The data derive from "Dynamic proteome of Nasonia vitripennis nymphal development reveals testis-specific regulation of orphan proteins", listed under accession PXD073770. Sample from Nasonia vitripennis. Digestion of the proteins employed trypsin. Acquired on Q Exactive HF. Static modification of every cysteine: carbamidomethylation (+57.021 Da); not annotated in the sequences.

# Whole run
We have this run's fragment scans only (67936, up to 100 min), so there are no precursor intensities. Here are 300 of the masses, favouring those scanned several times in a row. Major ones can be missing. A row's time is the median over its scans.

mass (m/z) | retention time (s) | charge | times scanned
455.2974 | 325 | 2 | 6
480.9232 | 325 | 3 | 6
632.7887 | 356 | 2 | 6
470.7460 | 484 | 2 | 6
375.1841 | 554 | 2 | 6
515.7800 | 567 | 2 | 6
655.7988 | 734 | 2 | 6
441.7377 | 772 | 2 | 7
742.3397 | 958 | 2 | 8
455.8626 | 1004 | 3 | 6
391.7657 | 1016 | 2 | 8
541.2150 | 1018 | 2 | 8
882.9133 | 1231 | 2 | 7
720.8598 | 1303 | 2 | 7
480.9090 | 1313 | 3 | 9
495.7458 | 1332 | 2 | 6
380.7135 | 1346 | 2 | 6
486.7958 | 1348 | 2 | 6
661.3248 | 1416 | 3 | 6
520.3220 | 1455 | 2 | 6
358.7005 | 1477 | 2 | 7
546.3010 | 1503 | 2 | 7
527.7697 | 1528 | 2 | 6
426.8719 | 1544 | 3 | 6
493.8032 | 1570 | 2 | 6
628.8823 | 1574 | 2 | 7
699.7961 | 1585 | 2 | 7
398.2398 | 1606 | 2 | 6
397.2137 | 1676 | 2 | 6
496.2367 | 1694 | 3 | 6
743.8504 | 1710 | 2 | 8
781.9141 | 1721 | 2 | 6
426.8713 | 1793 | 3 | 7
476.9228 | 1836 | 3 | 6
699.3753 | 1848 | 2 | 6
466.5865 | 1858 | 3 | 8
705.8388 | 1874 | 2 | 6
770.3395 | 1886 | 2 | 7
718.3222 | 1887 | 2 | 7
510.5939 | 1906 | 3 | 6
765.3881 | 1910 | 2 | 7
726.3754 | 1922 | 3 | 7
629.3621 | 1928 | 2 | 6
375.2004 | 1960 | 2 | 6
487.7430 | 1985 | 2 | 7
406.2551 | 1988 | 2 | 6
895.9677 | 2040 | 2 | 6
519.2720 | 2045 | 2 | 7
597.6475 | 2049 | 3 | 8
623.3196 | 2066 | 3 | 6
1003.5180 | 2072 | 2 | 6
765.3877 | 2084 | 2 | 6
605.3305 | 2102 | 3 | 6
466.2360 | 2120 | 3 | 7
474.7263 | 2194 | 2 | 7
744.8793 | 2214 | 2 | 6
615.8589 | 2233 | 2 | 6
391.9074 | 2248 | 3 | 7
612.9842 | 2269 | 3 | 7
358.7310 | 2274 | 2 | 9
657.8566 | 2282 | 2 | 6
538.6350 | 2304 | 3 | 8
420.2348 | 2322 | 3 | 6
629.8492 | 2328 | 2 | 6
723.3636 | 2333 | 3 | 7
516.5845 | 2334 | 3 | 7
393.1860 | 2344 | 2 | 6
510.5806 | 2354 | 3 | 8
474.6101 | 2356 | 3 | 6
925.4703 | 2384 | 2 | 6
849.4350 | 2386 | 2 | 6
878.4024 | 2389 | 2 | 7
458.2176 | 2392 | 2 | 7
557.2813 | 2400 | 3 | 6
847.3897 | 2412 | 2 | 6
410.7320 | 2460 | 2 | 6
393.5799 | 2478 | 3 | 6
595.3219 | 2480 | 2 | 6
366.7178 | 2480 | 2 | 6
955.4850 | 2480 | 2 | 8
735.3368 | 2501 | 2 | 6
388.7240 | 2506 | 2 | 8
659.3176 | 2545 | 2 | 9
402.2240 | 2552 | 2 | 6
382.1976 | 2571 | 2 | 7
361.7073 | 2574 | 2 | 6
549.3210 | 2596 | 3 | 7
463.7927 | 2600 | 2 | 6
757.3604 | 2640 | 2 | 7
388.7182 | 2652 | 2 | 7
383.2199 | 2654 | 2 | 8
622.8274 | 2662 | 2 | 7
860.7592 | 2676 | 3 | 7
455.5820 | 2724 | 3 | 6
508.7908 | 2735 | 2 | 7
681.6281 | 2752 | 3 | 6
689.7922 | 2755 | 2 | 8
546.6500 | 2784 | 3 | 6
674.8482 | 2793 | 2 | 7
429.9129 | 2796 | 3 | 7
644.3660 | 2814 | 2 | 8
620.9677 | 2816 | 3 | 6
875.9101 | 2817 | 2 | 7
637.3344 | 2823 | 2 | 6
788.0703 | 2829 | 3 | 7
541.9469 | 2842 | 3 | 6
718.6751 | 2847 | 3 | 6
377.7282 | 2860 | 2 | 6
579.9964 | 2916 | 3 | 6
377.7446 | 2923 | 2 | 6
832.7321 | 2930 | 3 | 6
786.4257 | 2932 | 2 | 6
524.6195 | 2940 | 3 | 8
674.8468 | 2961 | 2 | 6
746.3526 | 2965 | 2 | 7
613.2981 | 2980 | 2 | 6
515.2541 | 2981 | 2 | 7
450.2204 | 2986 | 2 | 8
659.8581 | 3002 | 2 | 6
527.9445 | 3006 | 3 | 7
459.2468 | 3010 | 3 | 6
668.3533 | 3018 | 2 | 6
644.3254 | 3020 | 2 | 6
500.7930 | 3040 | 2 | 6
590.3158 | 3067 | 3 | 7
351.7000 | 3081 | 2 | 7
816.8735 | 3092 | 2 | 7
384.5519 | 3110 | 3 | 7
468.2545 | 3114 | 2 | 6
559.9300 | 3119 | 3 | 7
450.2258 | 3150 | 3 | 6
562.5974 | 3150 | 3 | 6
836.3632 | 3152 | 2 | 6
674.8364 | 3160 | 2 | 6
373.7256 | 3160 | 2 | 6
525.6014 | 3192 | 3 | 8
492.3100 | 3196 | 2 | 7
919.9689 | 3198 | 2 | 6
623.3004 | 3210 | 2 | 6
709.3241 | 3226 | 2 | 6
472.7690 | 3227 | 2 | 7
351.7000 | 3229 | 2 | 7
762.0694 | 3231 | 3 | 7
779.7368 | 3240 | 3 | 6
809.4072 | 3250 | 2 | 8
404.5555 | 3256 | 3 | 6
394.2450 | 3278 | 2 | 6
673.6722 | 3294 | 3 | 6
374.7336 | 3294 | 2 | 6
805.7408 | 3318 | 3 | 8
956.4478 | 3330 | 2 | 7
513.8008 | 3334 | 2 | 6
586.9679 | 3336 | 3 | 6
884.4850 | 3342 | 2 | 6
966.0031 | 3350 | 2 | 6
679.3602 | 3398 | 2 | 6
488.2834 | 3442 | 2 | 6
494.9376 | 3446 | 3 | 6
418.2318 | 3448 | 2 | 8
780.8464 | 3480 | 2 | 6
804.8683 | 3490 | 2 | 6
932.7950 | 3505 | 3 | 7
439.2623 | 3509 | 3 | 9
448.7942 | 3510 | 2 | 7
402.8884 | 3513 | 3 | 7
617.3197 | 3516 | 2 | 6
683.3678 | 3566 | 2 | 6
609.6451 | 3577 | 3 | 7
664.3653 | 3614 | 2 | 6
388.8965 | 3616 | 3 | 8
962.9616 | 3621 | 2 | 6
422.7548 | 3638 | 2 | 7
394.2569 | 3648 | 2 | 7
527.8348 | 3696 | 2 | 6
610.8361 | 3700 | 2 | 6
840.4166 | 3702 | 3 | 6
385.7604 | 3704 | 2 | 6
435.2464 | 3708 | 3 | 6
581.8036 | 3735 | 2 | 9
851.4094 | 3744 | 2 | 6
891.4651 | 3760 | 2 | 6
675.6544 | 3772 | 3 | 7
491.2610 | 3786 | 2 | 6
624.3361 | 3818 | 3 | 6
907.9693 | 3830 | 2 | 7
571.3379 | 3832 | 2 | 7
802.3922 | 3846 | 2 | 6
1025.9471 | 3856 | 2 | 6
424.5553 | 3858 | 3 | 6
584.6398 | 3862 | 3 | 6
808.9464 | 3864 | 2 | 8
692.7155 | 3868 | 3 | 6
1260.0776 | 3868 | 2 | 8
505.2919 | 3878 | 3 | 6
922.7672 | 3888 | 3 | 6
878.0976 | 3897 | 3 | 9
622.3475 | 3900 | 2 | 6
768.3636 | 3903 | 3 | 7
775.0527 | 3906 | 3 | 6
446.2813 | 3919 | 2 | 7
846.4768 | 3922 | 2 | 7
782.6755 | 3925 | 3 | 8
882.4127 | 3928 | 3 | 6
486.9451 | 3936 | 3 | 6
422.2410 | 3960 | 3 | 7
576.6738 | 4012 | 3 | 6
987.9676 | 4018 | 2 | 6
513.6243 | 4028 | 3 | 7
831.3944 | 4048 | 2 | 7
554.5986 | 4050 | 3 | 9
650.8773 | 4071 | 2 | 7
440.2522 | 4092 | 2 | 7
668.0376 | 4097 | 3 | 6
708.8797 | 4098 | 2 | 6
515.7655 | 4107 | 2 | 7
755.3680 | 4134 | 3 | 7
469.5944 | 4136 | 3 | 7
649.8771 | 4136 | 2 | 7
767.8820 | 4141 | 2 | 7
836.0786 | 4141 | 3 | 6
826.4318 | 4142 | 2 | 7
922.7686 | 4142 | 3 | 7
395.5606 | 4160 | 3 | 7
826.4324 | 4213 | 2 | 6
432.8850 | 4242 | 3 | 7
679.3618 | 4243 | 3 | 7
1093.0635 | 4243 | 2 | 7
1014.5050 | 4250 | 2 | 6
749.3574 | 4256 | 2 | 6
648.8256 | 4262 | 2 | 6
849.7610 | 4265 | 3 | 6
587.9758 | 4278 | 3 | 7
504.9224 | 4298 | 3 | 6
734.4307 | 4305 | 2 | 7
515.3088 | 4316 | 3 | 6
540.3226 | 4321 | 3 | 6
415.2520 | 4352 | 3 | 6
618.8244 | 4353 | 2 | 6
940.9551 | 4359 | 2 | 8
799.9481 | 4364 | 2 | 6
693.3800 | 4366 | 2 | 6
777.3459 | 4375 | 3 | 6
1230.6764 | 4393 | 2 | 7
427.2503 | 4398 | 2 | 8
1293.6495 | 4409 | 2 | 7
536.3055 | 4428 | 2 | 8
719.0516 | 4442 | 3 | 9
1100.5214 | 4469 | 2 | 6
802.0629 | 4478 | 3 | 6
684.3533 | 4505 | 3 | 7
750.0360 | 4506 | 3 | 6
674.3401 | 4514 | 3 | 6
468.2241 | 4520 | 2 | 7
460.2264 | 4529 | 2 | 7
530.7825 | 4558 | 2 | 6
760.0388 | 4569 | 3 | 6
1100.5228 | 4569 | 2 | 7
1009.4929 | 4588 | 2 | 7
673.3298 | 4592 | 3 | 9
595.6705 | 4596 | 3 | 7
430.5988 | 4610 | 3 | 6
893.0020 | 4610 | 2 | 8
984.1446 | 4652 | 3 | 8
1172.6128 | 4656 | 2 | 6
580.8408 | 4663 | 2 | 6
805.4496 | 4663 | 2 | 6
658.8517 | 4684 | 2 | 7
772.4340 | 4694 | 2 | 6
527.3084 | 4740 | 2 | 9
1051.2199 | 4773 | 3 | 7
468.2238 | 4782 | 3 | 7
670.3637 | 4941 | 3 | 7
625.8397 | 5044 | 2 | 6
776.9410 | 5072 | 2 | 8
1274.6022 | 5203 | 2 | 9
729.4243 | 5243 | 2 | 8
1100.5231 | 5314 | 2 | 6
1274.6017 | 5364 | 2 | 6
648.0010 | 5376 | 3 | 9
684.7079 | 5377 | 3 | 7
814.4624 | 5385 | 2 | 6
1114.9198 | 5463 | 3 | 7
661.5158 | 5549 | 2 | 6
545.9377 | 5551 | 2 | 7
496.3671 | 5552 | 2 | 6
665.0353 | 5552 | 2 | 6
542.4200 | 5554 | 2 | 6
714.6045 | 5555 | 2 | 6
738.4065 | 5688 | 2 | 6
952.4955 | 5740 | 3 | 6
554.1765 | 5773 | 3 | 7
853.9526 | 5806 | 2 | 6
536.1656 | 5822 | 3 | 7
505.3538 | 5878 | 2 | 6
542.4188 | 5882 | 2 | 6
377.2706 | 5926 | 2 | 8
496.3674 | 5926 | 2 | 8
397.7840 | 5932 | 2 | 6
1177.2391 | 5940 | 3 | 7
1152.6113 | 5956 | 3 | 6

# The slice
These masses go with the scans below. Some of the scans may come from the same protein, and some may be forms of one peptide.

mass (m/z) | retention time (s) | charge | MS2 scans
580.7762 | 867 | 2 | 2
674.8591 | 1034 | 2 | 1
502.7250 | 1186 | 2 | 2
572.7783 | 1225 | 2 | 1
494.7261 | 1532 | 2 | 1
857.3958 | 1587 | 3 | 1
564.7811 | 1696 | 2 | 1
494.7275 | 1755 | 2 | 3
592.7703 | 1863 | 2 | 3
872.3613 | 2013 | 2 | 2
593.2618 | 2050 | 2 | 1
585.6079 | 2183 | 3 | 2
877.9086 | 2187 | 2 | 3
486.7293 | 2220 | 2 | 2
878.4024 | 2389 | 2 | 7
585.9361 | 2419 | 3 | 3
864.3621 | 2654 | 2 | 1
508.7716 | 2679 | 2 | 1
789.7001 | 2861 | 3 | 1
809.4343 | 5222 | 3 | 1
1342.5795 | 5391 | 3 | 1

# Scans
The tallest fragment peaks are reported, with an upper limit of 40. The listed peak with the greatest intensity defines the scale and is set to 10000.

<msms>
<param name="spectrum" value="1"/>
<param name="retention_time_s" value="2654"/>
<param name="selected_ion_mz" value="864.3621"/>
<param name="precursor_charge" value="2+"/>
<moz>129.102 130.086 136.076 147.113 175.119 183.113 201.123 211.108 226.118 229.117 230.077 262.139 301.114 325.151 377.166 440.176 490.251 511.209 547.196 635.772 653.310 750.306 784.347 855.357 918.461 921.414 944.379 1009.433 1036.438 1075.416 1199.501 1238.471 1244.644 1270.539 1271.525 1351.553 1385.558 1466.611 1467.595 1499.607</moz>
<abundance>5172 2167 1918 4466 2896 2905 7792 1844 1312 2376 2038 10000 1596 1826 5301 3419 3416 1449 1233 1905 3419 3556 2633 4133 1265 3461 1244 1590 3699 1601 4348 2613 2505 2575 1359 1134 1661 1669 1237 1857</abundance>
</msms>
Top hit: EVNDAYDHMYIDDK
Certainty: almost certain
Other candidates: none
Assigned peaks: 262.139 = y2, 201.123 = a2, 377.166 = y3, 129.102 = y1-H2O, 147.113 = y1, 1199.501 = y9, 855.357 = precursor-H2O^2+, 1036.438 = y8, 750.306 = y12^2+, 921.414 = y7, 440.176 = b4-H2O, 653.310 = y5, 490.251 = y4, 784.347 = y6, 1238.471 = b10, 1270.539 = y10, 229.117 = b2, 130.086 = y1-NH3, 230.077 = int(ND), 136.076 = Y immonium, 635.772 = y10^2+, 1499.607 = y12, 211.108 = b2-H2O, 325.151 = b3-H2O, 1385.558 = y11, 1075.416 = b9, 301.114 = int(NDA), 511.209 = b5-H2O, 944.379 = b8, 547.196 = int(YDHM), 1351.553 = b11

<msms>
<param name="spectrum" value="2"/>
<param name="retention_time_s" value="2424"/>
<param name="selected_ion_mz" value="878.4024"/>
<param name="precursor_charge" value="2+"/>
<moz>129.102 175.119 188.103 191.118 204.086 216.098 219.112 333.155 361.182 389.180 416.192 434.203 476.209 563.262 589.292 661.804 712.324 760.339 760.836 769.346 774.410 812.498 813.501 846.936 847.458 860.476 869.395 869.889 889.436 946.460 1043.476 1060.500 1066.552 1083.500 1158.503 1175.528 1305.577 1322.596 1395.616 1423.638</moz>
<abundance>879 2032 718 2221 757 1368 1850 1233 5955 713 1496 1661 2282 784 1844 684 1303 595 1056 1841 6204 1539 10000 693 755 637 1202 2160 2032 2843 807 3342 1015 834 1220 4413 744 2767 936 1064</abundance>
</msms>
Top hit: AFNTFDNGN(+0.98)GKIDGER
Certainty: almost certain
Other candidates: none
Assigned peaks: 774.410 = y7, 361.182 = y3, 1175.528 = y11, 1060.500 = y10, 946.460 = y9, 1322.596 = y12, 476.209 = y4, 191.118 = a2, 869.889 = precursor-NH3^2+, 175.119 = y1, 889.436 = y8, 219.112 = b2, 589.292 = y5, 769.346 = y14^2+, 434.203 = b4, 416.192 = b4-H2O, 216.098 = int(NT), 712.324 = y13^2+, 333.155 = b3, 1158.503 = y11-NH3, 869.395 = precursor-H2O^2+, 1423.638 = y13, 760.836 = y14-NH3^2+, 1395.616 = b13, 1043.476 = y10-NH3, 563.262 = b5-H2O, 1305.577 = y12-NH3, 188.103 = int(NT-CO), 661.804 = y12^2+, 760.339 = y14-H2O^2+

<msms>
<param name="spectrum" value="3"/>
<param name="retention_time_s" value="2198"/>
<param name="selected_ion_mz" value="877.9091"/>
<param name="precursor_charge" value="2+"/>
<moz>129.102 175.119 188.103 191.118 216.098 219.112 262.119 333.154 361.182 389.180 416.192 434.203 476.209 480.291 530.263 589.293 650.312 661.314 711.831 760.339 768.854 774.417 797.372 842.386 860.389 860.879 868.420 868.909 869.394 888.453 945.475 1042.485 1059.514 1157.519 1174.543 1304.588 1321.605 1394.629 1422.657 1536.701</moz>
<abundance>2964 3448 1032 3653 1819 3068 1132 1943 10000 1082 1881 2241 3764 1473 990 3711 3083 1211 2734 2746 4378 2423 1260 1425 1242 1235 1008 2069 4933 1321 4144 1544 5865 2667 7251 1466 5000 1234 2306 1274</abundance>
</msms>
Compared with scan 2, the neutral mass is about 0.99 Da lighter. The peaks in common include scan 2's b2, b3, b4, y1, y3, y4 and y5. Moved by the same mass: that scan's b13 to 1394.629, y8 to 888.453, y9 to 945.475, y10 to 1059.514, y11 to 1174.543.
Top hit: AFNTFDNGNGKIDGER
Certainty: almost certain
Other candidates: none
Assigned peaks: 361.182 = y3, 1174.543 = y11, 1059.514 = y10, 1321.605 = y12, 869.394 = precursor-NH3^2+, 768.854 = y14^2+, 945.475 = y9, 476.209 = y4, 589.293 = y5, 191.118 = a2, 175.119 = y1, 219.112 = b2, 760.339 = y14-NH3^2+, 711.831 = y13^2+, 1157.519 = y11-NH3, 1422.657 = y13, 434.203 = b4, 868.909 = precursor-H2O^2+, 333.154 = b3, 416.192 = b4-H2O, 216.098 = int(NT), 1042.485 = y10-NH3, 1304.588 = y12-NH3, 842.386 = y15^2+, 888.453 = y8, 1536.701 = y14, 1394.629 = b13, 661.314 = y12^2+, 262.119 = int(FN), 188.103 = int(NT-CO), 530.263 = y10^2+

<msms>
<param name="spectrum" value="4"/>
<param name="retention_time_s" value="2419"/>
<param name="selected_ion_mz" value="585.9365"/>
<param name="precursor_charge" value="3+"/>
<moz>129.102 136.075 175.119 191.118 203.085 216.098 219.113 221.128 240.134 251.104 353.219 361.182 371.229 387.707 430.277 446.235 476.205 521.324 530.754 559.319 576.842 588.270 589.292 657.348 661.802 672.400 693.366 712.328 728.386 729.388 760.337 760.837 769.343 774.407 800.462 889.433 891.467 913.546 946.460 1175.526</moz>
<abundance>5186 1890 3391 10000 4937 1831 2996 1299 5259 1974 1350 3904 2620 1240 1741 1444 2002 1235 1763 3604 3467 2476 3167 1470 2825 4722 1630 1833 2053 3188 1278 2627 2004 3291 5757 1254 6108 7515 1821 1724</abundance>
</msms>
The same neutral mass as scan 2, at another charge and at about the same time. Recurring here: scan 2's y5, y7, y8, y9, y11, y12^2+, y13^2+ and y14^2+.
Top hit: AFNTFDNGN(+0.98)GKIDGER
Certainty: almost certain
Other candidates: none
Assigned peaks: 191.118 = a2, 361.182 = y3, 175.119 = y1, 774.407 = y7, 589.292 = y5, 219.113 = b2, 661.802 = y12^2+, 760.837 = y14-NH3^2+, 588.270 = y11^2+, 769.343 = y14^2+, 476.205 = y4, 712.328 = y13^2+, 216.098 = int(NT), 946.460 = y9, 530.754 = y10^2+, 1175.526 = y11, 760.337 = y14-H2O^2+, 889.433 = y8, 387.707 = y7^2+

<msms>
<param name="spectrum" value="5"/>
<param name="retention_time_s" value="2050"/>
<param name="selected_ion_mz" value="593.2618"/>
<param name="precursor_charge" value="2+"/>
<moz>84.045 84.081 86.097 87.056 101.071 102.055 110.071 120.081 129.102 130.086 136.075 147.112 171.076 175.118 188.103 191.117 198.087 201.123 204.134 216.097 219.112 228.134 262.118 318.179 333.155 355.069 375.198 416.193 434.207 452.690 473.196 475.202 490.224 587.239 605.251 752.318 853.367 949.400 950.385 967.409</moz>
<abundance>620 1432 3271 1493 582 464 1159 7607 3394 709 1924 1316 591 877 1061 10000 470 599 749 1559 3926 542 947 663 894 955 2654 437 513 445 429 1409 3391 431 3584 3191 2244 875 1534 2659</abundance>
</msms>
Relative to scan 4, this peptide measures about 570.28 Da lighter. Shared peaks include that scan's b2. Shifted by that mass: that scan's y7 to 204.134 (y2 here), y11 to 605.251 (y6 here).
Top hit: AFNTFDN(+0.98)GNGK
Certainty: almost certain
Other candidates: none
Assigned peaks: 191.117 = a2, 120.081 = F immonium, 219.112 = b2, 605.251 = y6, 129.102 = y1-H2O, 490.224 = y5, 752.318 = y7, 967.409 = y9, 375.198 = y4, 853.367 = y8, 216.097 = int(NT), 950.385 = y9-NH3, 87.056 = N immonium, 84.081 = K-NH3 immonium, 475.202 = y9-H2O^2+, 147.112 = y1, 188.103 = int(NT-CO), 262.118 = int(FN), 333.155 = b3, 949.400 = y9-H2O, 204.134 = y2, 130.086 = y1-NH3, 318.179 = y3, 434.207 = b4, 198.087 = int(NT-H2O), 416.193 = b4-H2O, 587.239 = y6-H2O, 473.196 = y5-NH3

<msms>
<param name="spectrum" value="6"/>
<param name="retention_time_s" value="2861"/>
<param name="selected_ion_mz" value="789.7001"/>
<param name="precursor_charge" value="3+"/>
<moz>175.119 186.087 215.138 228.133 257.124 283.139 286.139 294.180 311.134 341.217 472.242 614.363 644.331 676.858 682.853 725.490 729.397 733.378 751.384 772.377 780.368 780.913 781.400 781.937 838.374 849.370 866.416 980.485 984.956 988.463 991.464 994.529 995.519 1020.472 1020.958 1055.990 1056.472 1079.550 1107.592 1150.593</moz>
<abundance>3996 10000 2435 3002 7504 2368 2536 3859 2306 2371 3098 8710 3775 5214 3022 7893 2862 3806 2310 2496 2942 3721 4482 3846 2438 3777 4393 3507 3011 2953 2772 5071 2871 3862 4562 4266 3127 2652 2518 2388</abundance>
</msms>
Top hit: ANAAAYLQHLCYM(+15.99)DDPNKQK
Certainty: highly likely
Other candidates: none
Assigned peaks: 186.087 = b2, 614.363 = y5, 257.124 = b3, 1055.990 = y17^2+, 1020.472 = y16^2+, 984.956 = y15^2+, 729.397 = y6, 991.464 = y8, 838.374 = y13-NH3^2+, 311.134 = b4-NH3

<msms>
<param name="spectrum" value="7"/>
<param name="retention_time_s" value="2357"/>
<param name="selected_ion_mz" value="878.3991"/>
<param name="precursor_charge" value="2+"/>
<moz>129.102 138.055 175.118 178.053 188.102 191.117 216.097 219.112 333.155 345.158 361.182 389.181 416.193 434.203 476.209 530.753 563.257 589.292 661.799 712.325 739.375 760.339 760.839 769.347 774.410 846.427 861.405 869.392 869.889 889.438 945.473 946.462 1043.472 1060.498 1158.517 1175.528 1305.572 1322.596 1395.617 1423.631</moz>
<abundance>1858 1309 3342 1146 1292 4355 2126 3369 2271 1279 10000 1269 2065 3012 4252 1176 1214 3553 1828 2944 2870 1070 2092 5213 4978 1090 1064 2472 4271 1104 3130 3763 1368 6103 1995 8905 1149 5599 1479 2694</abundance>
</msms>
Same neutral mass as scan 4, in a different charge state. Shared peaks include scan 4's y7, y8, y9, y10^2+, y11, y12^2+, y13^2+ and y14^2+.
Top hit: AFNTFDNGN(+0.98)GKIDGER
Certainty: almost certain
Other candidates: none
Assigned peaks: 361.182 = y3, 1175.528 = y11, 1060.498 = y10, 1322.596 = y12, 769.347 = y14^2+, 774.410 = y7, 191.117 = a2, 869.889 = precursor-NH3^2+, 476.209 = y4, 946.462 = y9, 589.292 = y5, 219.112 = b2, 175.118 = y1, 434.203 = b4, 712.325 = y13^2+, 1423.631 = y13, 869.392 = precursor-H2O^2+, 333.155 = b3, 216.097 = int(NT), 760.839 = y14-NH3^2+, 416.193 = b4-H2O, 661.799 = y12^2+, 1395.617 = b13, 1043.472 = y10-NH3, 188.102 = int(NT-CO), 563.257 = b5-H2O, 530.753 = y10^2+, 1305.572 = y12-NH3, 889.438 = y8, 760.339 = y14-H2O^2+

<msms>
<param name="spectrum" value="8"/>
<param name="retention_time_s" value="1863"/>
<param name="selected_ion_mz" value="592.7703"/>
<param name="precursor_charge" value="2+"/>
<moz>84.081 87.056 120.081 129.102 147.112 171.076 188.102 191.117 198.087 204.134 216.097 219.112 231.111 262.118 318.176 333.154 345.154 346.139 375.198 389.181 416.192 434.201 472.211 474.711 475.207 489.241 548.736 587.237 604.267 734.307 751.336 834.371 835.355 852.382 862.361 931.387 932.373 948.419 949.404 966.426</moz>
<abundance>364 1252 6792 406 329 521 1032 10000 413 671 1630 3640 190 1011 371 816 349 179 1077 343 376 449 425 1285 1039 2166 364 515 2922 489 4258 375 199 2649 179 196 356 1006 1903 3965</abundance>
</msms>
Against scan 5, this peptide measures about 0.98 Da lighter. Shared peaks include that scan's b2, b3, b4, y1, y2, y3 and y4. Moved by the same mass: scan 5's y5 to 489.241, y6 to 604.267, y7 to 751.336, y8 to 852.382, y9 to 966.426.
Top hit: AFNTFDNGNGK
Certainty: almost certain
Other candidates: none
Assigned peaks: 191.117 = a2, 120.081 = F immonium, 751.336 = y7, 966.426 = y9, 219.112 = b2, 604.267 = y6, 852.382 = y8, 489.241 = y5, 949.404 = y9-NH3, 216.097 = int(NT), 474.711 = y9-H2O^2+, 87.056 = N immonium, 375.198 = y4, 475.207 = y9-NH3^2+, 188.102 = int(NT-CO), 262.118 = int(FN), 948.419 = y9-H2O, 333.154 = b3, 204.134 = y2, 587.237 = y6-NH3, 734.307 = y7-NH3, 434.201 = b4, 472.211 = y5-NH3, 198.087 = int(NT-H2O), 129.102 = y1-H2O, 416.192 = b4-H2O, 834.371 = y8-H2O, 318.176 = y3, 548.736 = y10-NH3^2+, 84.081 = K-NH3 immonium, 147.112 = y1, 835.355 = y8-NH3

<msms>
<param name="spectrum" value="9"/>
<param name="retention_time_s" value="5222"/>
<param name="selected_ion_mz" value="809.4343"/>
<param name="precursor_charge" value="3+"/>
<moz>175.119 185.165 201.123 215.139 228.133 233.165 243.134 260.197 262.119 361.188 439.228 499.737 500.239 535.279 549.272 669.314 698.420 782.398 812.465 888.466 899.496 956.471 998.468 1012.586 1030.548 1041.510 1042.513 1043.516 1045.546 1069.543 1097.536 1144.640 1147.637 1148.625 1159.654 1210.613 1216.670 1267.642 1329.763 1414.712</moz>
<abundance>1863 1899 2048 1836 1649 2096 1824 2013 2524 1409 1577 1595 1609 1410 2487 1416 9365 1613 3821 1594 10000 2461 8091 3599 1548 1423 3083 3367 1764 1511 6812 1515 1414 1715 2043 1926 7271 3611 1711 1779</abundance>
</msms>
Top hit: WRDPNLSEVIGFLSNPNNIIK
Certainty: almost certain
Other candidates: none
Assigned peaks: 899.496 = y8, 698.420 = y6, 998.468 = b8, 1216.670 = y11, 1097.536 = b9, 812.465 = y7, 1267.642 = b11, 1012.586 = y9, 549.272 = b9^2+, 201.123 = int(LS), 1159.654 = y10, 260.197 = y2, 1210.613 = b10, 1414.712 = b12, 1329.763 = y12, 228.133 = int(NL), 782.398 = b6, 500.239 = b8^2+ isotope, 499.737 = b8^2+, 439.228 = int(PNNI), 1069.543 = a9, 669.314 = b5

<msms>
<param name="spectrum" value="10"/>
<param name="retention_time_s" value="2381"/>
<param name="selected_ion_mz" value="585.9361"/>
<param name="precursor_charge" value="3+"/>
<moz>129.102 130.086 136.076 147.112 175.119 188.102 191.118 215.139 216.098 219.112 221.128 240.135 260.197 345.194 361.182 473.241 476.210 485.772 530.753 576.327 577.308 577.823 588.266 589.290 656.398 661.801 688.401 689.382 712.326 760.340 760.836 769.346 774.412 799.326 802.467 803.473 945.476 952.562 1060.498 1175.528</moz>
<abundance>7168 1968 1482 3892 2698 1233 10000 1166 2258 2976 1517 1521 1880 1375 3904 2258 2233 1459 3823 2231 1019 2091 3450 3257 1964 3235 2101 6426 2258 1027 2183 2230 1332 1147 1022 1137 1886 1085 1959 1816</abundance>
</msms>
Same precursor as scan 4. A modification may sit on another residue here, which would move the fragments between the two sites. Recurring here: scan 4's y5, y7, y10^2+, y11, y11^2+, y12^2+, y13^2+ and y14^2+.
Top hit: AFNTFDN(+0.98)GNGKIDGER
Certainty: almost certain
Other candidates: none
Assigned peaks: 191.118 = a2, 361.182 = y3, 530.753 = y10^2+, 588.266 = y11^2+, 589.290 = y5, 661.801 = y12^2+, 219.112 = b2, 175.119 = y1, 216.098 = int(NT), 473.241 = y9^2+, 712.326 = y13^2+, 476.210 = y4, 769.346 = y14^2+, 760.836 = y14-NH3^2+, 1060.498 = y10, 945.476 = y9, 1175.528 = y11, 774.412 = y7, 188.102 = int(NT-CO), 760.340 = y14-H2O^2+

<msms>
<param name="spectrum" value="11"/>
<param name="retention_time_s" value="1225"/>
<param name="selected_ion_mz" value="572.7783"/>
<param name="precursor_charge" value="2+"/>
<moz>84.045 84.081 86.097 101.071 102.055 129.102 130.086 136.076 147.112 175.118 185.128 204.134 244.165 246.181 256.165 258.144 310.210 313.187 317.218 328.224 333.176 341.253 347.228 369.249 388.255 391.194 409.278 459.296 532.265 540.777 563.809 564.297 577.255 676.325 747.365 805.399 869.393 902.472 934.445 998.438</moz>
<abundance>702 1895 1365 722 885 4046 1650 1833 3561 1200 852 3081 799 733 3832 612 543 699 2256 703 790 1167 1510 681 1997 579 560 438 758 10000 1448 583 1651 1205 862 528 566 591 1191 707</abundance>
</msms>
Top hit: RMLM(+15.99)TYGEK
Certainty: about even
Other candidates: RM(+15.99)LMTYGEK (less likely)
The doubt is over which residue is modified.
Assigned peaks (top candidate): 540.777 = precursor-CH4SO^2+, 129.102 = y1-H2O, 147.112 = y1, 84.081 = K-NH3 immonium, 136.076 = Y immonium, 130.086 = y1-NH3, 86.097 = L/I immonium, 934.445 = b8-CH4SO, 102.055 = E immonium, 333.176 = y3, 998.438 = b8, 84.045 = E-H2O immonium, 258.144 = y2-H2O, 869.393 = b7, 805.399 = b7-CH4SO

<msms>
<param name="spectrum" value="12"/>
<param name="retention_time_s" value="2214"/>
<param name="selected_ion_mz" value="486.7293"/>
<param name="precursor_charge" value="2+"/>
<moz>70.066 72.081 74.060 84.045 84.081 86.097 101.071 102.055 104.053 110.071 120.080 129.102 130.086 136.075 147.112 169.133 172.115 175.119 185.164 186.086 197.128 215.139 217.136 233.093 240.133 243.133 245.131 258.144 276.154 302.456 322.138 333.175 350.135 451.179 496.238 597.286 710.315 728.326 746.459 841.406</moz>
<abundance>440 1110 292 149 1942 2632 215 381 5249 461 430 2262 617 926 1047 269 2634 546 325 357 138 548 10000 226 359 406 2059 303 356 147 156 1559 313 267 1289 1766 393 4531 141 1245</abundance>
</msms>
Top hit: MLMTYGEK
Certainty: almost certain
Other candidates: none
Assigned peaks: 217.136 = a2, 104.053 = M immonium, 728.326 = y6, 86.097 = L/I immonium, 129.102 = y1-H2O, 245.131 = b2, 84.081 = K-NH3 immonium, 597.286 = y5, 333.175 = y3, 496.238 = y4, 841.406 = y7, 147.112 = y1, 136.075 = Y immonium, 130.086 = y1-NH3, 710.315 = y6-H2O, 102.055 = E immonium, 276.154 = y2, 350.135 = int(YGE), 258.144 = y2-H2O, 74.060 = T immonium, 451.179 = int(TYGE), 233.093 = int(MT), 322.138 = int(TYG), 84.045 = E-H2O immonium

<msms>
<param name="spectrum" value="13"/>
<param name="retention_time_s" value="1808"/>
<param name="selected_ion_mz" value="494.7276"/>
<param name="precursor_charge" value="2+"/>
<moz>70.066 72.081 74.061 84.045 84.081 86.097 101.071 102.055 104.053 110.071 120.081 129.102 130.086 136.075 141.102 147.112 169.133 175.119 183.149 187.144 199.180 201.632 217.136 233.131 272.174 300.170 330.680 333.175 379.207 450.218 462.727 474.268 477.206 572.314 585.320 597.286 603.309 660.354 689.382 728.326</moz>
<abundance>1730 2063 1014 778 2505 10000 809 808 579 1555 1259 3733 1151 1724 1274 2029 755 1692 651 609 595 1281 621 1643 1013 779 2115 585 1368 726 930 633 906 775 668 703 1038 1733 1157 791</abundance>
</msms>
Relative to scan 12, the neutral mass is about 16.00 Da heavier. Recurring here: that scan's y1, y3, y5 and y6.
Top hit: M(+15.99)LMTYGEK
Certainty: highly likely
Other candidates: MLM(+15.99)TYGEK (less likely)
The doubt is over which residue is modified.
Assigned peaks (top candidate): 86.097 = L/I immonium, 129.102 = y1-H2O, 84.081 = K-NH3 immonium, 147.112 = y1, 136.075 = Y immonium, 233.131 = a2, 130.086 = y1-NH3, 74.061 = T immonium, 462.727 = precursor-CH4SO^2+, 102.055 = E immonium, 728.326 = y6, 84.045 = E-H2O immonium, 597.286 = y5, 333.175 = y3, 104.053 = M immonium

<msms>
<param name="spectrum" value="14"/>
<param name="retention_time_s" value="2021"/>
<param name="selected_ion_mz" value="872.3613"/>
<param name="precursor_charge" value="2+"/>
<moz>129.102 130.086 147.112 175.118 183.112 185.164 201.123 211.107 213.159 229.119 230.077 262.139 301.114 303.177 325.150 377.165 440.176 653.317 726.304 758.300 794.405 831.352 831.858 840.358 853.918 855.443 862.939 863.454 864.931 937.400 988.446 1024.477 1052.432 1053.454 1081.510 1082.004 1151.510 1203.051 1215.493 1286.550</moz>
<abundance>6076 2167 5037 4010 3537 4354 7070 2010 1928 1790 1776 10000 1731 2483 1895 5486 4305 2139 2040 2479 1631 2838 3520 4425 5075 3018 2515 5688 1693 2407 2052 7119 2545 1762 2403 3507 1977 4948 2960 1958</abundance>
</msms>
Relative to scan 1, this peptide measures about 16.00 Da heavier. Shared peaks include that scan's b2, y1, y2, y3 and y5. Moved by the same mass, divided by the ion's charge: scan 1's y7 to 937.400, y8 to 1052.432, y9 to 1215.493, y10 to 1286.550, y12^2+ to 758.300.
Top hit: EVNDAYDHM(+15.99)YIDDK
Certainty: almost certain
Other candidates: none
Assigned peaks: 262.139 = y2, 201.123 = a2, 129.102 = y1-H2O, 377.165 = y3, 147.112 = y1, 840.358 = precursor-CH4SO^2+, 440.176 = b4-H2O, 1215.493 = y9, 1052.432 = y8, 758.300 = y12^2+, 937.400 = y7, 130.086 = y1-NH3, 653.317 = y5, 726.304 = y12-CH4SO^2+, 211.107 = b2-H2O, 1286.550 = y10, 325.150 = b3-H2O, 229.119 = b2, 301.114 = int(NDA)

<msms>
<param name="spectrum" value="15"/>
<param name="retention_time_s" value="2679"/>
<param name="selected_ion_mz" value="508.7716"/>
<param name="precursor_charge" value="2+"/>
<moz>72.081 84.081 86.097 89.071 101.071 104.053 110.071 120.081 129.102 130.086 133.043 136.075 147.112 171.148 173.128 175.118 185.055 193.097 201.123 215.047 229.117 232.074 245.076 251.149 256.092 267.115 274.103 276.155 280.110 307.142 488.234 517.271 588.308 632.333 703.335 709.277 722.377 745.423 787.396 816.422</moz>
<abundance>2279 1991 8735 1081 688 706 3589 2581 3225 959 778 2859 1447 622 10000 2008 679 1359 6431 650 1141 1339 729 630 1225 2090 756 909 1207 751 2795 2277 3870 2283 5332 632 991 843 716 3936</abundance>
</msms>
Top hit: SLLDAGGVER
Certainty: almost certain
Other candidates: none
Assigned peaks: 173.128 = a2, 86.097 = L/I immonium, 201.123 = b2, 703.335 = y7, 816.422 = y8, 588.308 = y6, 72.081 = V immonium, 517.271 = y5, 175.118 = y1, 229.117 = int(LD)

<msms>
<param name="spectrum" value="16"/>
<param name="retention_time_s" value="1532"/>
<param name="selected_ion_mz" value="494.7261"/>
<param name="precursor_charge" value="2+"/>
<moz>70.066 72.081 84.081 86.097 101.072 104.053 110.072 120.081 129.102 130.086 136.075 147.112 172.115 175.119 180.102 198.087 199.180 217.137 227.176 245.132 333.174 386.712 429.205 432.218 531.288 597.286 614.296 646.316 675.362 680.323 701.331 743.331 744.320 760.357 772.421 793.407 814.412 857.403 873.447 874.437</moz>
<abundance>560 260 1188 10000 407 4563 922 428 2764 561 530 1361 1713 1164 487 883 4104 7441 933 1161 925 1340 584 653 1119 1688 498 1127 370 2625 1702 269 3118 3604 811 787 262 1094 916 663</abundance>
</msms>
The same precursor as scan 13, but 5 min earlier. A modification may sit on another residue here, which would move the fragments between the two sites. Shared peaks include scan 13's y1, y3 and y5.
Top hit: MLM(+15.99)TYGEK
Certainty: almost certain
Other candidates: none
Assigned peaks: 86.097 = L/I immonium, 217.137 = a2, 104.053 = M immonium, 744.320 = y6, 129.102 = y1-H2O, 680.323 = y6-CH4SO, 597.286 = y5, 147.112 = y1, 84.081 = K-NH3 immonium, 245.132 = b2, 857.403 = y7, 333.174 = y3, 793.407 = y7-CH4SO, 429.205 = y7^2+, 130.086 = y1-NH3, 136.075 = Y immonium
Probable second peptide in the scan: ILNDVQER (2+, m/z 493.77): 175.119 = y1, 227.176 = b2, 432.218 = y3, 531.288 = y4, 646.316 = y5, 760.357 = y6

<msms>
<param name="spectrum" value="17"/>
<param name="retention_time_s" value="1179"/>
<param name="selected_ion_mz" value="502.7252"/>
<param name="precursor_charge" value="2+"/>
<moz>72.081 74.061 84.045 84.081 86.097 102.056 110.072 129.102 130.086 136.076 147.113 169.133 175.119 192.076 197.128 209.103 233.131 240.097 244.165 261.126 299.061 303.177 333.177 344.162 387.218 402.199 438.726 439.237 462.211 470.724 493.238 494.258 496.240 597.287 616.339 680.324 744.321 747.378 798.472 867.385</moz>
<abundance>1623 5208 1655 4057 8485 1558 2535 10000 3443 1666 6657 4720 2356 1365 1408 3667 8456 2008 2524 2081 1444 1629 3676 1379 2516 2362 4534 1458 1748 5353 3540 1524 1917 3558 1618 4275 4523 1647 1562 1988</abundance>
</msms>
Relative to scan 13, the neutral mass is about 16.00 Da heavier. Recurring here: scan 13's y1, y3 and y5. Moved by the same mass: that scan's y6 to 744.321.
Top hit: M(+15.99)LM(+15.99)TYGEK
Certainty: almost certain
Other candidates: none
Assigned peaks: 129.102 = y1-H2O, 86.097 = L/I immonium, 233.131 = a2, 147.113 = y1, 470.724 = precursor-CH4SO^2+, 74.061 = T immonium, 744.321 = y6, 680.324 = y6-CH4SO, 84.081 = K-NH3 immonium, 333.177 = y3, 597.287 = y5, 130.086 = y1-NH3, 261.126 = b2, 496.240 = y4, 136.076 = Y immonium, 84.045 = E-H2O immonium, 102.056 = E immonium, 197.128 = b2-CH4SO, 344.162 = b3-CH4SO

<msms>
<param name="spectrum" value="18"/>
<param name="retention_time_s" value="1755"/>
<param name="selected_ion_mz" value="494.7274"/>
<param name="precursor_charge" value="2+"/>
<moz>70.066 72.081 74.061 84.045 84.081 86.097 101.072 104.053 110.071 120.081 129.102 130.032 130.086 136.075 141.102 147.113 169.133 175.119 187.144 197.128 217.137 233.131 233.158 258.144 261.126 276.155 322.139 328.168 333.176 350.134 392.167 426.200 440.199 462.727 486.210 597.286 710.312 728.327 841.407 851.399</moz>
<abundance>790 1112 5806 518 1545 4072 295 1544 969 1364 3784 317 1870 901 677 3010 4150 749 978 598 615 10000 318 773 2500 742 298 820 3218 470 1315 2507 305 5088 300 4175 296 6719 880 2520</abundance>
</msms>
The same precursor as scan 13. The peaks in common include scan 13's y1, y3, y5 and y6.
Top hit: M(+15.99)LMTYGEK
Certainty: almost certain
Other candidates: none
Assigned peaks: 233.131 = a2, 728.327 = y6, 74.061 = T immonium, 462.727 = precursor-CH4SO^2+, 597.286 = y5, 86.097 = L/I immonium, 129.102 = y1-H2O, 333.176 = y3, 147.113 = y1, 261.126 = b2, 130.086 = y1-NH3, 84.081 = K-NH3 immonium, 104.053 = M immonium, 392.167 = b3, 136.075 = Y immonium, 841.407 = y7, 328.168 = b3-CH4SO, 258.144 = y2-H2O, 276.155 = y2, 197.128 = b2-CH4SO, 84.045 = E-H2O immonium, 350.134 = int(YGE), 486.210 = precursor-NH3^2+, 322.139 = int(TYG), 710.312 = y6-H2O

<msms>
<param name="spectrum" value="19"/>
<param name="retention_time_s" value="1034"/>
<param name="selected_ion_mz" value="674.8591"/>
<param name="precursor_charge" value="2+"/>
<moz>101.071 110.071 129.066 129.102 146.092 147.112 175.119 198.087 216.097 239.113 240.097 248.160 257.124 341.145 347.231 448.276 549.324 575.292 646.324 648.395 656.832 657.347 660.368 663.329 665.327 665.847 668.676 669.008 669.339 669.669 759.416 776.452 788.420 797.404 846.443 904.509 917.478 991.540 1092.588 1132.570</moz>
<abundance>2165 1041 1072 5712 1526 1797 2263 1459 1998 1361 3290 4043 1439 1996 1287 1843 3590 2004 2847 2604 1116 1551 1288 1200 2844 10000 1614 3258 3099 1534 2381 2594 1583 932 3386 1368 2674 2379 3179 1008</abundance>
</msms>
Top hit: QQTSQQVTTVTK
Certainty: almost certain
Other candidates: none
Assigned peaks: 665.847 = precursor-H2O^2+, 129.102 = y1-H2O, 248.160 = y2, 549.324 = y5, 240.097 = b2-NH3, 1092.588 = y10, 648.395 = y6, 776.452 = y7, 991.540 = y9, 101.071 = a1, 216.097 = int(SQ), 341.145 = b3-NH3, 448.276 = y4, 147.112 = y1, 198.087 = int(SQ-H2O), 257.124 = b2, 904.509 = y8, 239.113 = b2-H2O, 347.231 = y3

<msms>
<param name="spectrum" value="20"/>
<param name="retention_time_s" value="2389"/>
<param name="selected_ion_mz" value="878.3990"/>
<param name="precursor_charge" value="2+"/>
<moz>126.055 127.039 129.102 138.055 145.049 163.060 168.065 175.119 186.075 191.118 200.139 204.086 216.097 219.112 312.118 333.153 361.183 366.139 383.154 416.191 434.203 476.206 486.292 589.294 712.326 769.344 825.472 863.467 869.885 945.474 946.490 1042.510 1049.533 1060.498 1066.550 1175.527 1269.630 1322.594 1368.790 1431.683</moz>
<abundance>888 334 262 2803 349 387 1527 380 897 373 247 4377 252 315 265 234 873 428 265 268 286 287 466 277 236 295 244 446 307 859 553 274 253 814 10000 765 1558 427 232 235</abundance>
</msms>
Same precursor as scan 7. A modification may sit on another residue here, which would move the fragments between the two sites. Recurring here: that scan's y3, y4, y5, y10, y11, y12, y13^2+ and y14^2+.
Top hit: AFNTFDN(+0.98)GNGKIDGER
Certainty: almost certain
Other candidates: none
Assigned peaks: 361.183 = y3, 945.474 = y9, 1060.498 = y10, 1175.527 = y11, 1322.594 = y12, 175.119 = y1, 191.118 = a2, 219.112 = b2, 869.885 = precursor-NH3^2+, 769.344 = y14^2+, 476.206 = y4, 434.203 = b4, 589.294 = y5, 416.191 = b4-H2O, 712.326 = y13^2+, 333.153 = b3

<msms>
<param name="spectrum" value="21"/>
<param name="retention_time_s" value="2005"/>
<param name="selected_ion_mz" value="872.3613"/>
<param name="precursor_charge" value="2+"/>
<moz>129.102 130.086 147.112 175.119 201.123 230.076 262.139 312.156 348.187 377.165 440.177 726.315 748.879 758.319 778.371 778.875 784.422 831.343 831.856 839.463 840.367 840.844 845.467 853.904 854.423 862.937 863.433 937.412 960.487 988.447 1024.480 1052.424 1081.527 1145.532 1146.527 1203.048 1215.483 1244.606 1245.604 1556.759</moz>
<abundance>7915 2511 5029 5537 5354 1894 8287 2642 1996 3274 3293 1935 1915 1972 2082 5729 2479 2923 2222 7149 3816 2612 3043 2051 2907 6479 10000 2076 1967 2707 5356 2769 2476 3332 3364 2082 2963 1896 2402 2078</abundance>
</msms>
Same precursor as scan 14 and at about the same time. Recurring here: that scan's y1, y2, y3, y7, y8 and y9.
Top hit: EVNDAYDHM(+15.99)YIDDK
Certainty: almost certain
Other candidates: none
Assigned peaks: 262.139 = y2, 129.102 = y1-H2O, 201.123 = a2, 147.112 = y1, 440.177 = b4-H2O, 377.165 = y3, 1215.483 = y9, 1052.424 = y8, 130.086 = y1-NH3, 937.412 = y7, 758.319 = y12^2+

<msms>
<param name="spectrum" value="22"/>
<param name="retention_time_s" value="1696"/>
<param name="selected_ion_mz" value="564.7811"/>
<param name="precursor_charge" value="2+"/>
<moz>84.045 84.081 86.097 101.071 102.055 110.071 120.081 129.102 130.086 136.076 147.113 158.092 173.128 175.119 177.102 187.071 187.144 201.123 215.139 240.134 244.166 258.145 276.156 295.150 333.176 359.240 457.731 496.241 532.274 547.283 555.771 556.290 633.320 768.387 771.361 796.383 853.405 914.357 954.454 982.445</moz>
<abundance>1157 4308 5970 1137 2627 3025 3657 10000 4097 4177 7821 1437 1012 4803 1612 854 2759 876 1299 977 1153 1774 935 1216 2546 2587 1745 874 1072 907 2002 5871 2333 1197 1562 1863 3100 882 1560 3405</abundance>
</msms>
Relative to scan 12, this peptide measures about 156.10 Da heavier. Recurring here: scan 12's y1, y2, y3 and y4.
Top hit: RMLMTYGEK
Certainty: almost certain
Other candidates: none
Assigned peaks: 129.102 = y1-H2O, 147.113 = y1, 86.097 = L/I immonium, 84.081 = K-NH3 immonium, 136.076 = Y immonium, 130.086 = y1-NH3, 982.445 = b8, 853.405 = b7, 102.055 = E immonium, 333.176 = y3, 633.320 = b5, 555.771 = precursor-H2O^2+, 796.383 = b6, 258.145 = y2-H2O, 954.454 = a8, 768.387 = a6, 84.045 = E-H2O immonium, 532.274 = b4, 276.156 = y2, 496.241 = y4, 187.071 = int(GE)

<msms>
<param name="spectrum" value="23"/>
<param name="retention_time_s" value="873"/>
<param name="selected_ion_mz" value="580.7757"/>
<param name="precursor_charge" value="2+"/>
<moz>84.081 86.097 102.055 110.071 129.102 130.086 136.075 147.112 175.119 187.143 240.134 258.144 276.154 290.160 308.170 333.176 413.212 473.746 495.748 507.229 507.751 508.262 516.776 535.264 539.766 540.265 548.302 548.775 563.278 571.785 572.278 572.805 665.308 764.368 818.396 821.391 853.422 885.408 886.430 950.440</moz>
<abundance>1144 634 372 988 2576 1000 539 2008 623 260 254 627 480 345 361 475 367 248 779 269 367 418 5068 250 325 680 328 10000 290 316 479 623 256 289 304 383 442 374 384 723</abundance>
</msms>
Compared with scan 22, the neutral mass is about 31.99 Da heavier. Shared peaks include scan 22's y1, y2 and y3. Moved by the same mass: that scan's b5 to 665.308.
Top hit: RM(+15.99)LM(+15.99)TYGEK
Certainty: almost certain
Other candidates: none
Assigned peaks: 548.775 = precursor-CH4SO^2+, 129.102 = y1-H2O, 147.112 = y1, 84.081 = K-NH3 immonium, 130.086 = y1-NH3, 950.440 = b8-CH4SO, 86.097 = L/I immonium, 258.144 = y2-H2O, 136.075 = Y immonium, 276.154 = y2, 333.176 = y3, 821.391 = b7-CH4SO, 102.055 = E immonium, 665.308 = b5

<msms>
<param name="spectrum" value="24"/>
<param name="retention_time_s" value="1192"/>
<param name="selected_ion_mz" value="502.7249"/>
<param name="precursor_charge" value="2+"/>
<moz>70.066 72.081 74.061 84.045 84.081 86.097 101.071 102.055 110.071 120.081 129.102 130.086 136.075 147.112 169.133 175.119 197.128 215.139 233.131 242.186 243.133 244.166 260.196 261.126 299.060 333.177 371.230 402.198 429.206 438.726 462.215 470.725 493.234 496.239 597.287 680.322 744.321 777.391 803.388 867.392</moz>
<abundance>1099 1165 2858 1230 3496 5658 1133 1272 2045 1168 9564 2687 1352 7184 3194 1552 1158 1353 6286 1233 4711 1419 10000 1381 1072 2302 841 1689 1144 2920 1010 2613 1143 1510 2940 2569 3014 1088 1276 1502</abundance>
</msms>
The same precursor as scan 17 and at about the same time. Recurring here: scan 17's b2, y1, y3, y4, y5 and y6.
Top hit: M(+15.99)LM(+15.99)TYGEK
Certainty: almost certain
Other candidates: none
Assigned peaks: 129.102 = y1-H2O, 147.112 = y1, 233.131 = a2, 86.097 = L/I immonium, 84.081 = K-NH3 immonium, 744.321 = y6, 597.287 = y5, 74.061 = T immonium, 130.086 = y1-NH3, 470.725 = precursor-CH4SO^2+, 680.322 = y6-CH4SO, 333.177 = y3, 496.239 = y4, 261.126 = b2, 136.075 = Y immonium, 102.055 = E immonium, 84.045 = E-H2O immonium, 197.128 = b2-CH4SO, 429.206 = y7^2+

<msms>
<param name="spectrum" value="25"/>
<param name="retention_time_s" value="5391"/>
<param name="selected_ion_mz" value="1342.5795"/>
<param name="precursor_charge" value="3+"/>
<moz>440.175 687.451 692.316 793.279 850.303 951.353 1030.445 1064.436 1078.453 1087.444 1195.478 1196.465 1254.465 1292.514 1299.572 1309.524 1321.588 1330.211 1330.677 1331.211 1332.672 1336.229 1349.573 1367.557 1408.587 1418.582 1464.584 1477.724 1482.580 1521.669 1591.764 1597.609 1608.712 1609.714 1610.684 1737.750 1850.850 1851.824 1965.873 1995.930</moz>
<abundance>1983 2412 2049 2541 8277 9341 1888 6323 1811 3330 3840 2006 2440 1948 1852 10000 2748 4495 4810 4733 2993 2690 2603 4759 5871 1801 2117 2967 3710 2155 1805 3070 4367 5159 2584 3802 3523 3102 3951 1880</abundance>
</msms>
Top hit: EVNDAYDHM(+15.99)YIDDKGYIDIESLVNMLTGKGEDDDD at M+2
Certainty: highly likely
Other candidates: none
Assigned peaks: 1309.524 = y12, 951.353 = y9, 850.303 = y8, 1064.436 = y10, 1408.587 = y13, 1609.714 = y15 isotope, 1367.557 = b11, 1608.712 = y15, 1965.873 = y18, 1195.478 = y11, 1737.750 = y16, 1482.580 = b12, 1850.850 = y17, 1087.444 = b18^2+, 1597.609 = b13, 1336.229 = precursor-NH3^3+, 793.279 = y7, 1254.465 = b10, 1521.669 = y14, 1464.584 = b12-H2O, 440.175 = b4-H2O, 1299.572 = b22-H2O^2+, 1078.453 = b18-H2O^2+, 1418.582 = b12-CH4SO

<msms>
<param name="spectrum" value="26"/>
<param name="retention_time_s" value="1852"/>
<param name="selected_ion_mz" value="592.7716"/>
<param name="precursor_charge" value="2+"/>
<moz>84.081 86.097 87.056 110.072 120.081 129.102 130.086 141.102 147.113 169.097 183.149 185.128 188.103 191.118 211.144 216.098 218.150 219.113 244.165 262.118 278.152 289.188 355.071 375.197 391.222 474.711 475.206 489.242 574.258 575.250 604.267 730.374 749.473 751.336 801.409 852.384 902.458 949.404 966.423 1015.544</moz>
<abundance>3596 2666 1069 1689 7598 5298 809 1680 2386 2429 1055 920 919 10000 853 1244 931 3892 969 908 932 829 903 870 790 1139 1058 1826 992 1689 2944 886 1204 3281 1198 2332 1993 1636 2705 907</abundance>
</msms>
Same precursor as scan 8 and at about the same time. Shared peaks include scan 8's b2, y1, y4, y5, y6, y7, y8 and y9.
Top hit: AFNTFDNGNGK
Certainty: almost certain
Other candidates: none
Assigned peaks: 191.118 = a2, 120.081 = F immonium, 129.102 = y1-H2O, 219.113 = b2, 84.081 = K-NH3 immonium, 751.336 = y7, 604.267 = y6, 966.423 = y9, 147.113 = y1, 852.384 = y8, 489.242 = y5, 949.404 = y9-NH3, 216.098 = int(NT), 474.711 = y9-H2O^2+, 87.056 = N immonium, 475.206 = y9-NH3^2+, 188.103 = int(NT-CO), 262.118 = int(FN), 375.197 = y4, 130.086 = y1-NH3

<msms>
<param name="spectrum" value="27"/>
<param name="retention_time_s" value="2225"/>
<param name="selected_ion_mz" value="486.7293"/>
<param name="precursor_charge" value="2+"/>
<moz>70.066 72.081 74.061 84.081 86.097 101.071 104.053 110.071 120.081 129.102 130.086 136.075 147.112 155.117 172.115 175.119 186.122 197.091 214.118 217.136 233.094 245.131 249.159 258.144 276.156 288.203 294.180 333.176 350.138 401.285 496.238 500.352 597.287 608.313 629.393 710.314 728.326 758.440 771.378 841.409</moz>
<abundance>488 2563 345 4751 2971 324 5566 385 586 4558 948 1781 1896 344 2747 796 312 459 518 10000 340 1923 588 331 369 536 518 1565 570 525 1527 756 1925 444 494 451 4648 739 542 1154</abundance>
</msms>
The same precursor as scan 12 and at about the same time. Recurring here: that scan's b2, y1, y2, y3, y4, y5, y6 and y7.
Top hit: MLMTYGEK
Certainty: almost certain
Other candidates: none
Assigned peaks: 217.136 = a2, 104.053 = M immonium, 84.081 = K-NH3 immonium, 728.326 = y6, 129.102 = y1-H2O, 86.097 = L/I immonium, 597.287 = y5, 245.131 = b2, 147.112 = y1, 136.075 = Y immonium, 333.176 = y3, 496.238 = y4, 841.409 = y7, 130.086 = y1-NH3, 710.314 = y6-H2O, 276.156 = y2, 74.061 = T immonium, 233.094 = int(MT), 258.144 = y2-H2O
Probable second peptide in the scan: VNEEVIIR (2+, m/z 486.28): 175.119 = y1, 214.118 = b2, 288.203 = y2, 401.285 = y3, 500.352 = y4, 629.393 = y5, 758.440 = y6

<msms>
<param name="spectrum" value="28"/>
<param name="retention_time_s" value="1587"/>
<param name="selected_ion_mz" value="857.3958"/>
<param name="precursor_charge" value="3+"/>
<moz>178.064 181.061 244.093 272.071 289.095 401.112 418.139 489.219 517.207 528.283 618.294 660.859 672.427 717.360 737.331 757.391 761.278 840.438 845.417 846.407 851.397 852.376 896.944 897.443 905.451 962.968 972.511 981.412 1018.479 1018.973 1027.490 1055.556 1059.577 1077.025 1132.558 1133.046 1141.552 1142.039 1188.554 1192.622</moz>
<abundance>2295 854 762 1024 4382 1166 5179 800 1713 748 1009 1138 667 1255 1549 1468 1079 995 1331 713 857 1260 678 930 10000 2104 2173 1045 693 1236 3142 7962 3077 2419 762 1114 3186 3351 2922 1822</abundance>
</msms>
Top hit: CQEVEDPNYDKHPIQSNVQNR
Certainty: almost certain
Other candidates: none
Assigned peaks: 905.451 = y15^2+, 1055.556 = y9, 418.139 = b3, 289.095 = b2, 1141.552 = y19^2+, 1027.490 = y17^2+, 1077.025 = y18^2+, 962.968 = y16^2+, 1192.622 = y10, 517.207 = b4, 845.417 = y7, 717.360 = y6, 1018.973 = y17-NH3^2+, 401.112 = b3-NH3, 660.859 = y11^2+, 1133.046 = y19-NH3^2+, 761.278 = b6, 272.071 = b2-NH3, 897.443 = y15-NH3^2+ isotope, 851.397 = precursor-H2O^3+, 528.283 = y9^2+, 1018.479 = y17-H2O^2+, 896.944 = y15-NH3^2+

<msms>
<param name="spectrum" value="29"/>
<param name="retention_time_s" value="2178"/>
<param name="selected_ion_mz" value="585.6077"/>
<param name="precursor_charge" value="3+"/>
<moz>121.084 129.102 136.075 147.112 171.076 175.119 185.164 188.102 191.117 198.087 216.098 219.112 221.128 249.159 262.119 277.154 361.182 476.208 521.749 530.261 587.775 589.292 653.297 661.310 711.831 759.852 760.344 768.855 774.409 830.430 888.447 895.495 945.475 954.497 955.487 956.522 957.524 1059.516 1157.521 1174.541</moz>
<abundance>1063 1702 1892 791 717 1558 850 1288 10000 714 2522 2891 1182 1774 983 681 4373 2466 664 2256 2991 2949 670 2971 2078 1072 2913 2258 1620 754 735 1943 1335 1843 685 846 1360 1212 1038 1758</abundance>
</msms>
Same neutral mass as scan 3, at another charge and at about the same time. Recurring here: scan 3's y8, y9, y10, y10^2+, y11, y12^2+, y13^2+ and y14^2+.
Top hit: AFNTFDNGNGKIDGER
Certainty: almost certain
Other candidates: none
Assigned peaks: 191.117 = a2, 361.182 = y3, 587.775 = y11^2+, 661.310 = y12^2+, 589.292 = y5, 760.344 = y14-NH3^2+, 219.112 = b2, 216.098 = int(NT), 476.208 = y4, 768.855 = y14^2+, 530.261 = y10^2+, 711.831 = y13^2+, 1174.541 = y11, 774.409 = y7, 175.119 = y1, 945.475 = y9, 188.102 = int(NT-CO), 1059.516 = y10, 759.852 = y14-H2O^2+, 1157.521 = y11-NH3, 262.119 = int(FN), 888.447 = y8, 198.087 = int(NT-H2O), 521.749 = y10-NH3^2+

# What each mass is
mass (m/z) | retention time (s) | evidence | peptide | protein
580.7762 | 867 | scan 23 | RM(+15.99)LM(+15.99)TYGEK | EF-hand domain-containing protein (K7IPE2)
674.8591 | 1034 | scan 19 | QQTSQQVTTVTK | Catenin delta-2 (A0A7M7QYM6)
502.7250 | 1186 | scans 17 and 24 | M(+15.99)LM(+15.99)TYGEK | EF-hand domain-containing protein (K7IPE2)
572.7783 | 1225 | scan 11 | RMLM(+15.99)TYGEK (site uncertain) | EF-hand domain-containing protein (K7IPE2)
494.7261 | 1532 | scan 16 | MLM(+15.99)TYGEK | EF-hand domain-containing protein (K7IPE2)
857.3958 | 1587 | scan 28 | CQEVEDPNYDKHPIQSNVQNR | Catenin delta-2 (A0A7M7QYM6)
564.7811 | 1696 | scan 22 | RMLMTYGEK | EF-hand domain-containing protein (K7IPE2)
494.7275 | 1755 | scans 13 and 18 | M(+15.99)LMTYGEK | EF-hand domain-containing protein (K7IPE2)
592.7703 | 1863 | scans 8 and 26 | AFNTFDNGNGK | EF-hand domain-containing protein (K7IPE2)
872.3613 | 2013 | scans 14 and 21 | EVNDAYDHM(+15.99)YIDDK | EF-hand domain-containing protein (K7IPE2)
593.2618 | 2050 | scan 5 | AFNTFDN(+0.98)GNGK | EF-hand domain-containing protein (K7IPE2)
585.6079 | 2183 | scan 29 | AFNTFDNGNGKIDGER | EF-hand domain-containing protein (K7IPE2)
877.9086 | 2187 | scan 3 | AFNTFDNGNGKIDGER | EF-hand domain-containing protein (K7IPE2)
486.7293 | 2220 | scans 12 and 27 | MLMTYGEK | EF-hand domain-containing protein (K7IPE2)
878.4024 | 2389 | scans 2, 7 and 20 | AFNTFDNGN(+0.98)GKIDGER | EF-hand domain-containing protein (K7IPE2)
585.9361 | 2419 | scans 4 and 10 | AFNTFDN(+0.98)GNGKIDGER | EF-hand domain-containing protein (K7IPE2)
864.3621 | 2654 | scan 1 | EVNDAYDHMYIDDK | EF-hand domain-containing protein (K7IPE2)
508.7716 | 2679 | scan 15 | SLLDAGGVER | Catenin delta-2 (A0A7M7QYM6)
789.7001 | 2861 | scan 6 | ANAAAYLQHLCYM(+15.99)DDPNKQK | Catenin delta-2 (A0A7M7QYM6)
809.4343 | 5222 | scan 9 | WRDPNLSEVIGFLSNPNNIIK | Catenin delta-2 (A0A7M7QYM6)
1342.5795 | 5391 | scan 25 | EVNDAYDHM(+15.99)YIDDKGYIDIESLVNMLTGKGEDDDD at M+2 | EF-hand domain-containing protein (K7IPE2)

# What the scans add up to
- Scans 1, 2, 3, 4, 5, 7, 8, 10, 11, 12, 13, 14, 16, 17, 18, 20, 21, 22, 23, 24, 25, 26, 27 and 29: 6 peptides of EF-hand domain-containing protein (100115182, K7IPE2). These scans cover residues 152-167, 170-178 and 183-217 of its 217 residues.
- Scans 6, 9, 15, 19 and 28: 5 peptides of Catenin delta-2 (A0A7M7QYM6). These scans cover residues 85-96, 336-376, 560-580 and 777-786 of its 1005 residues.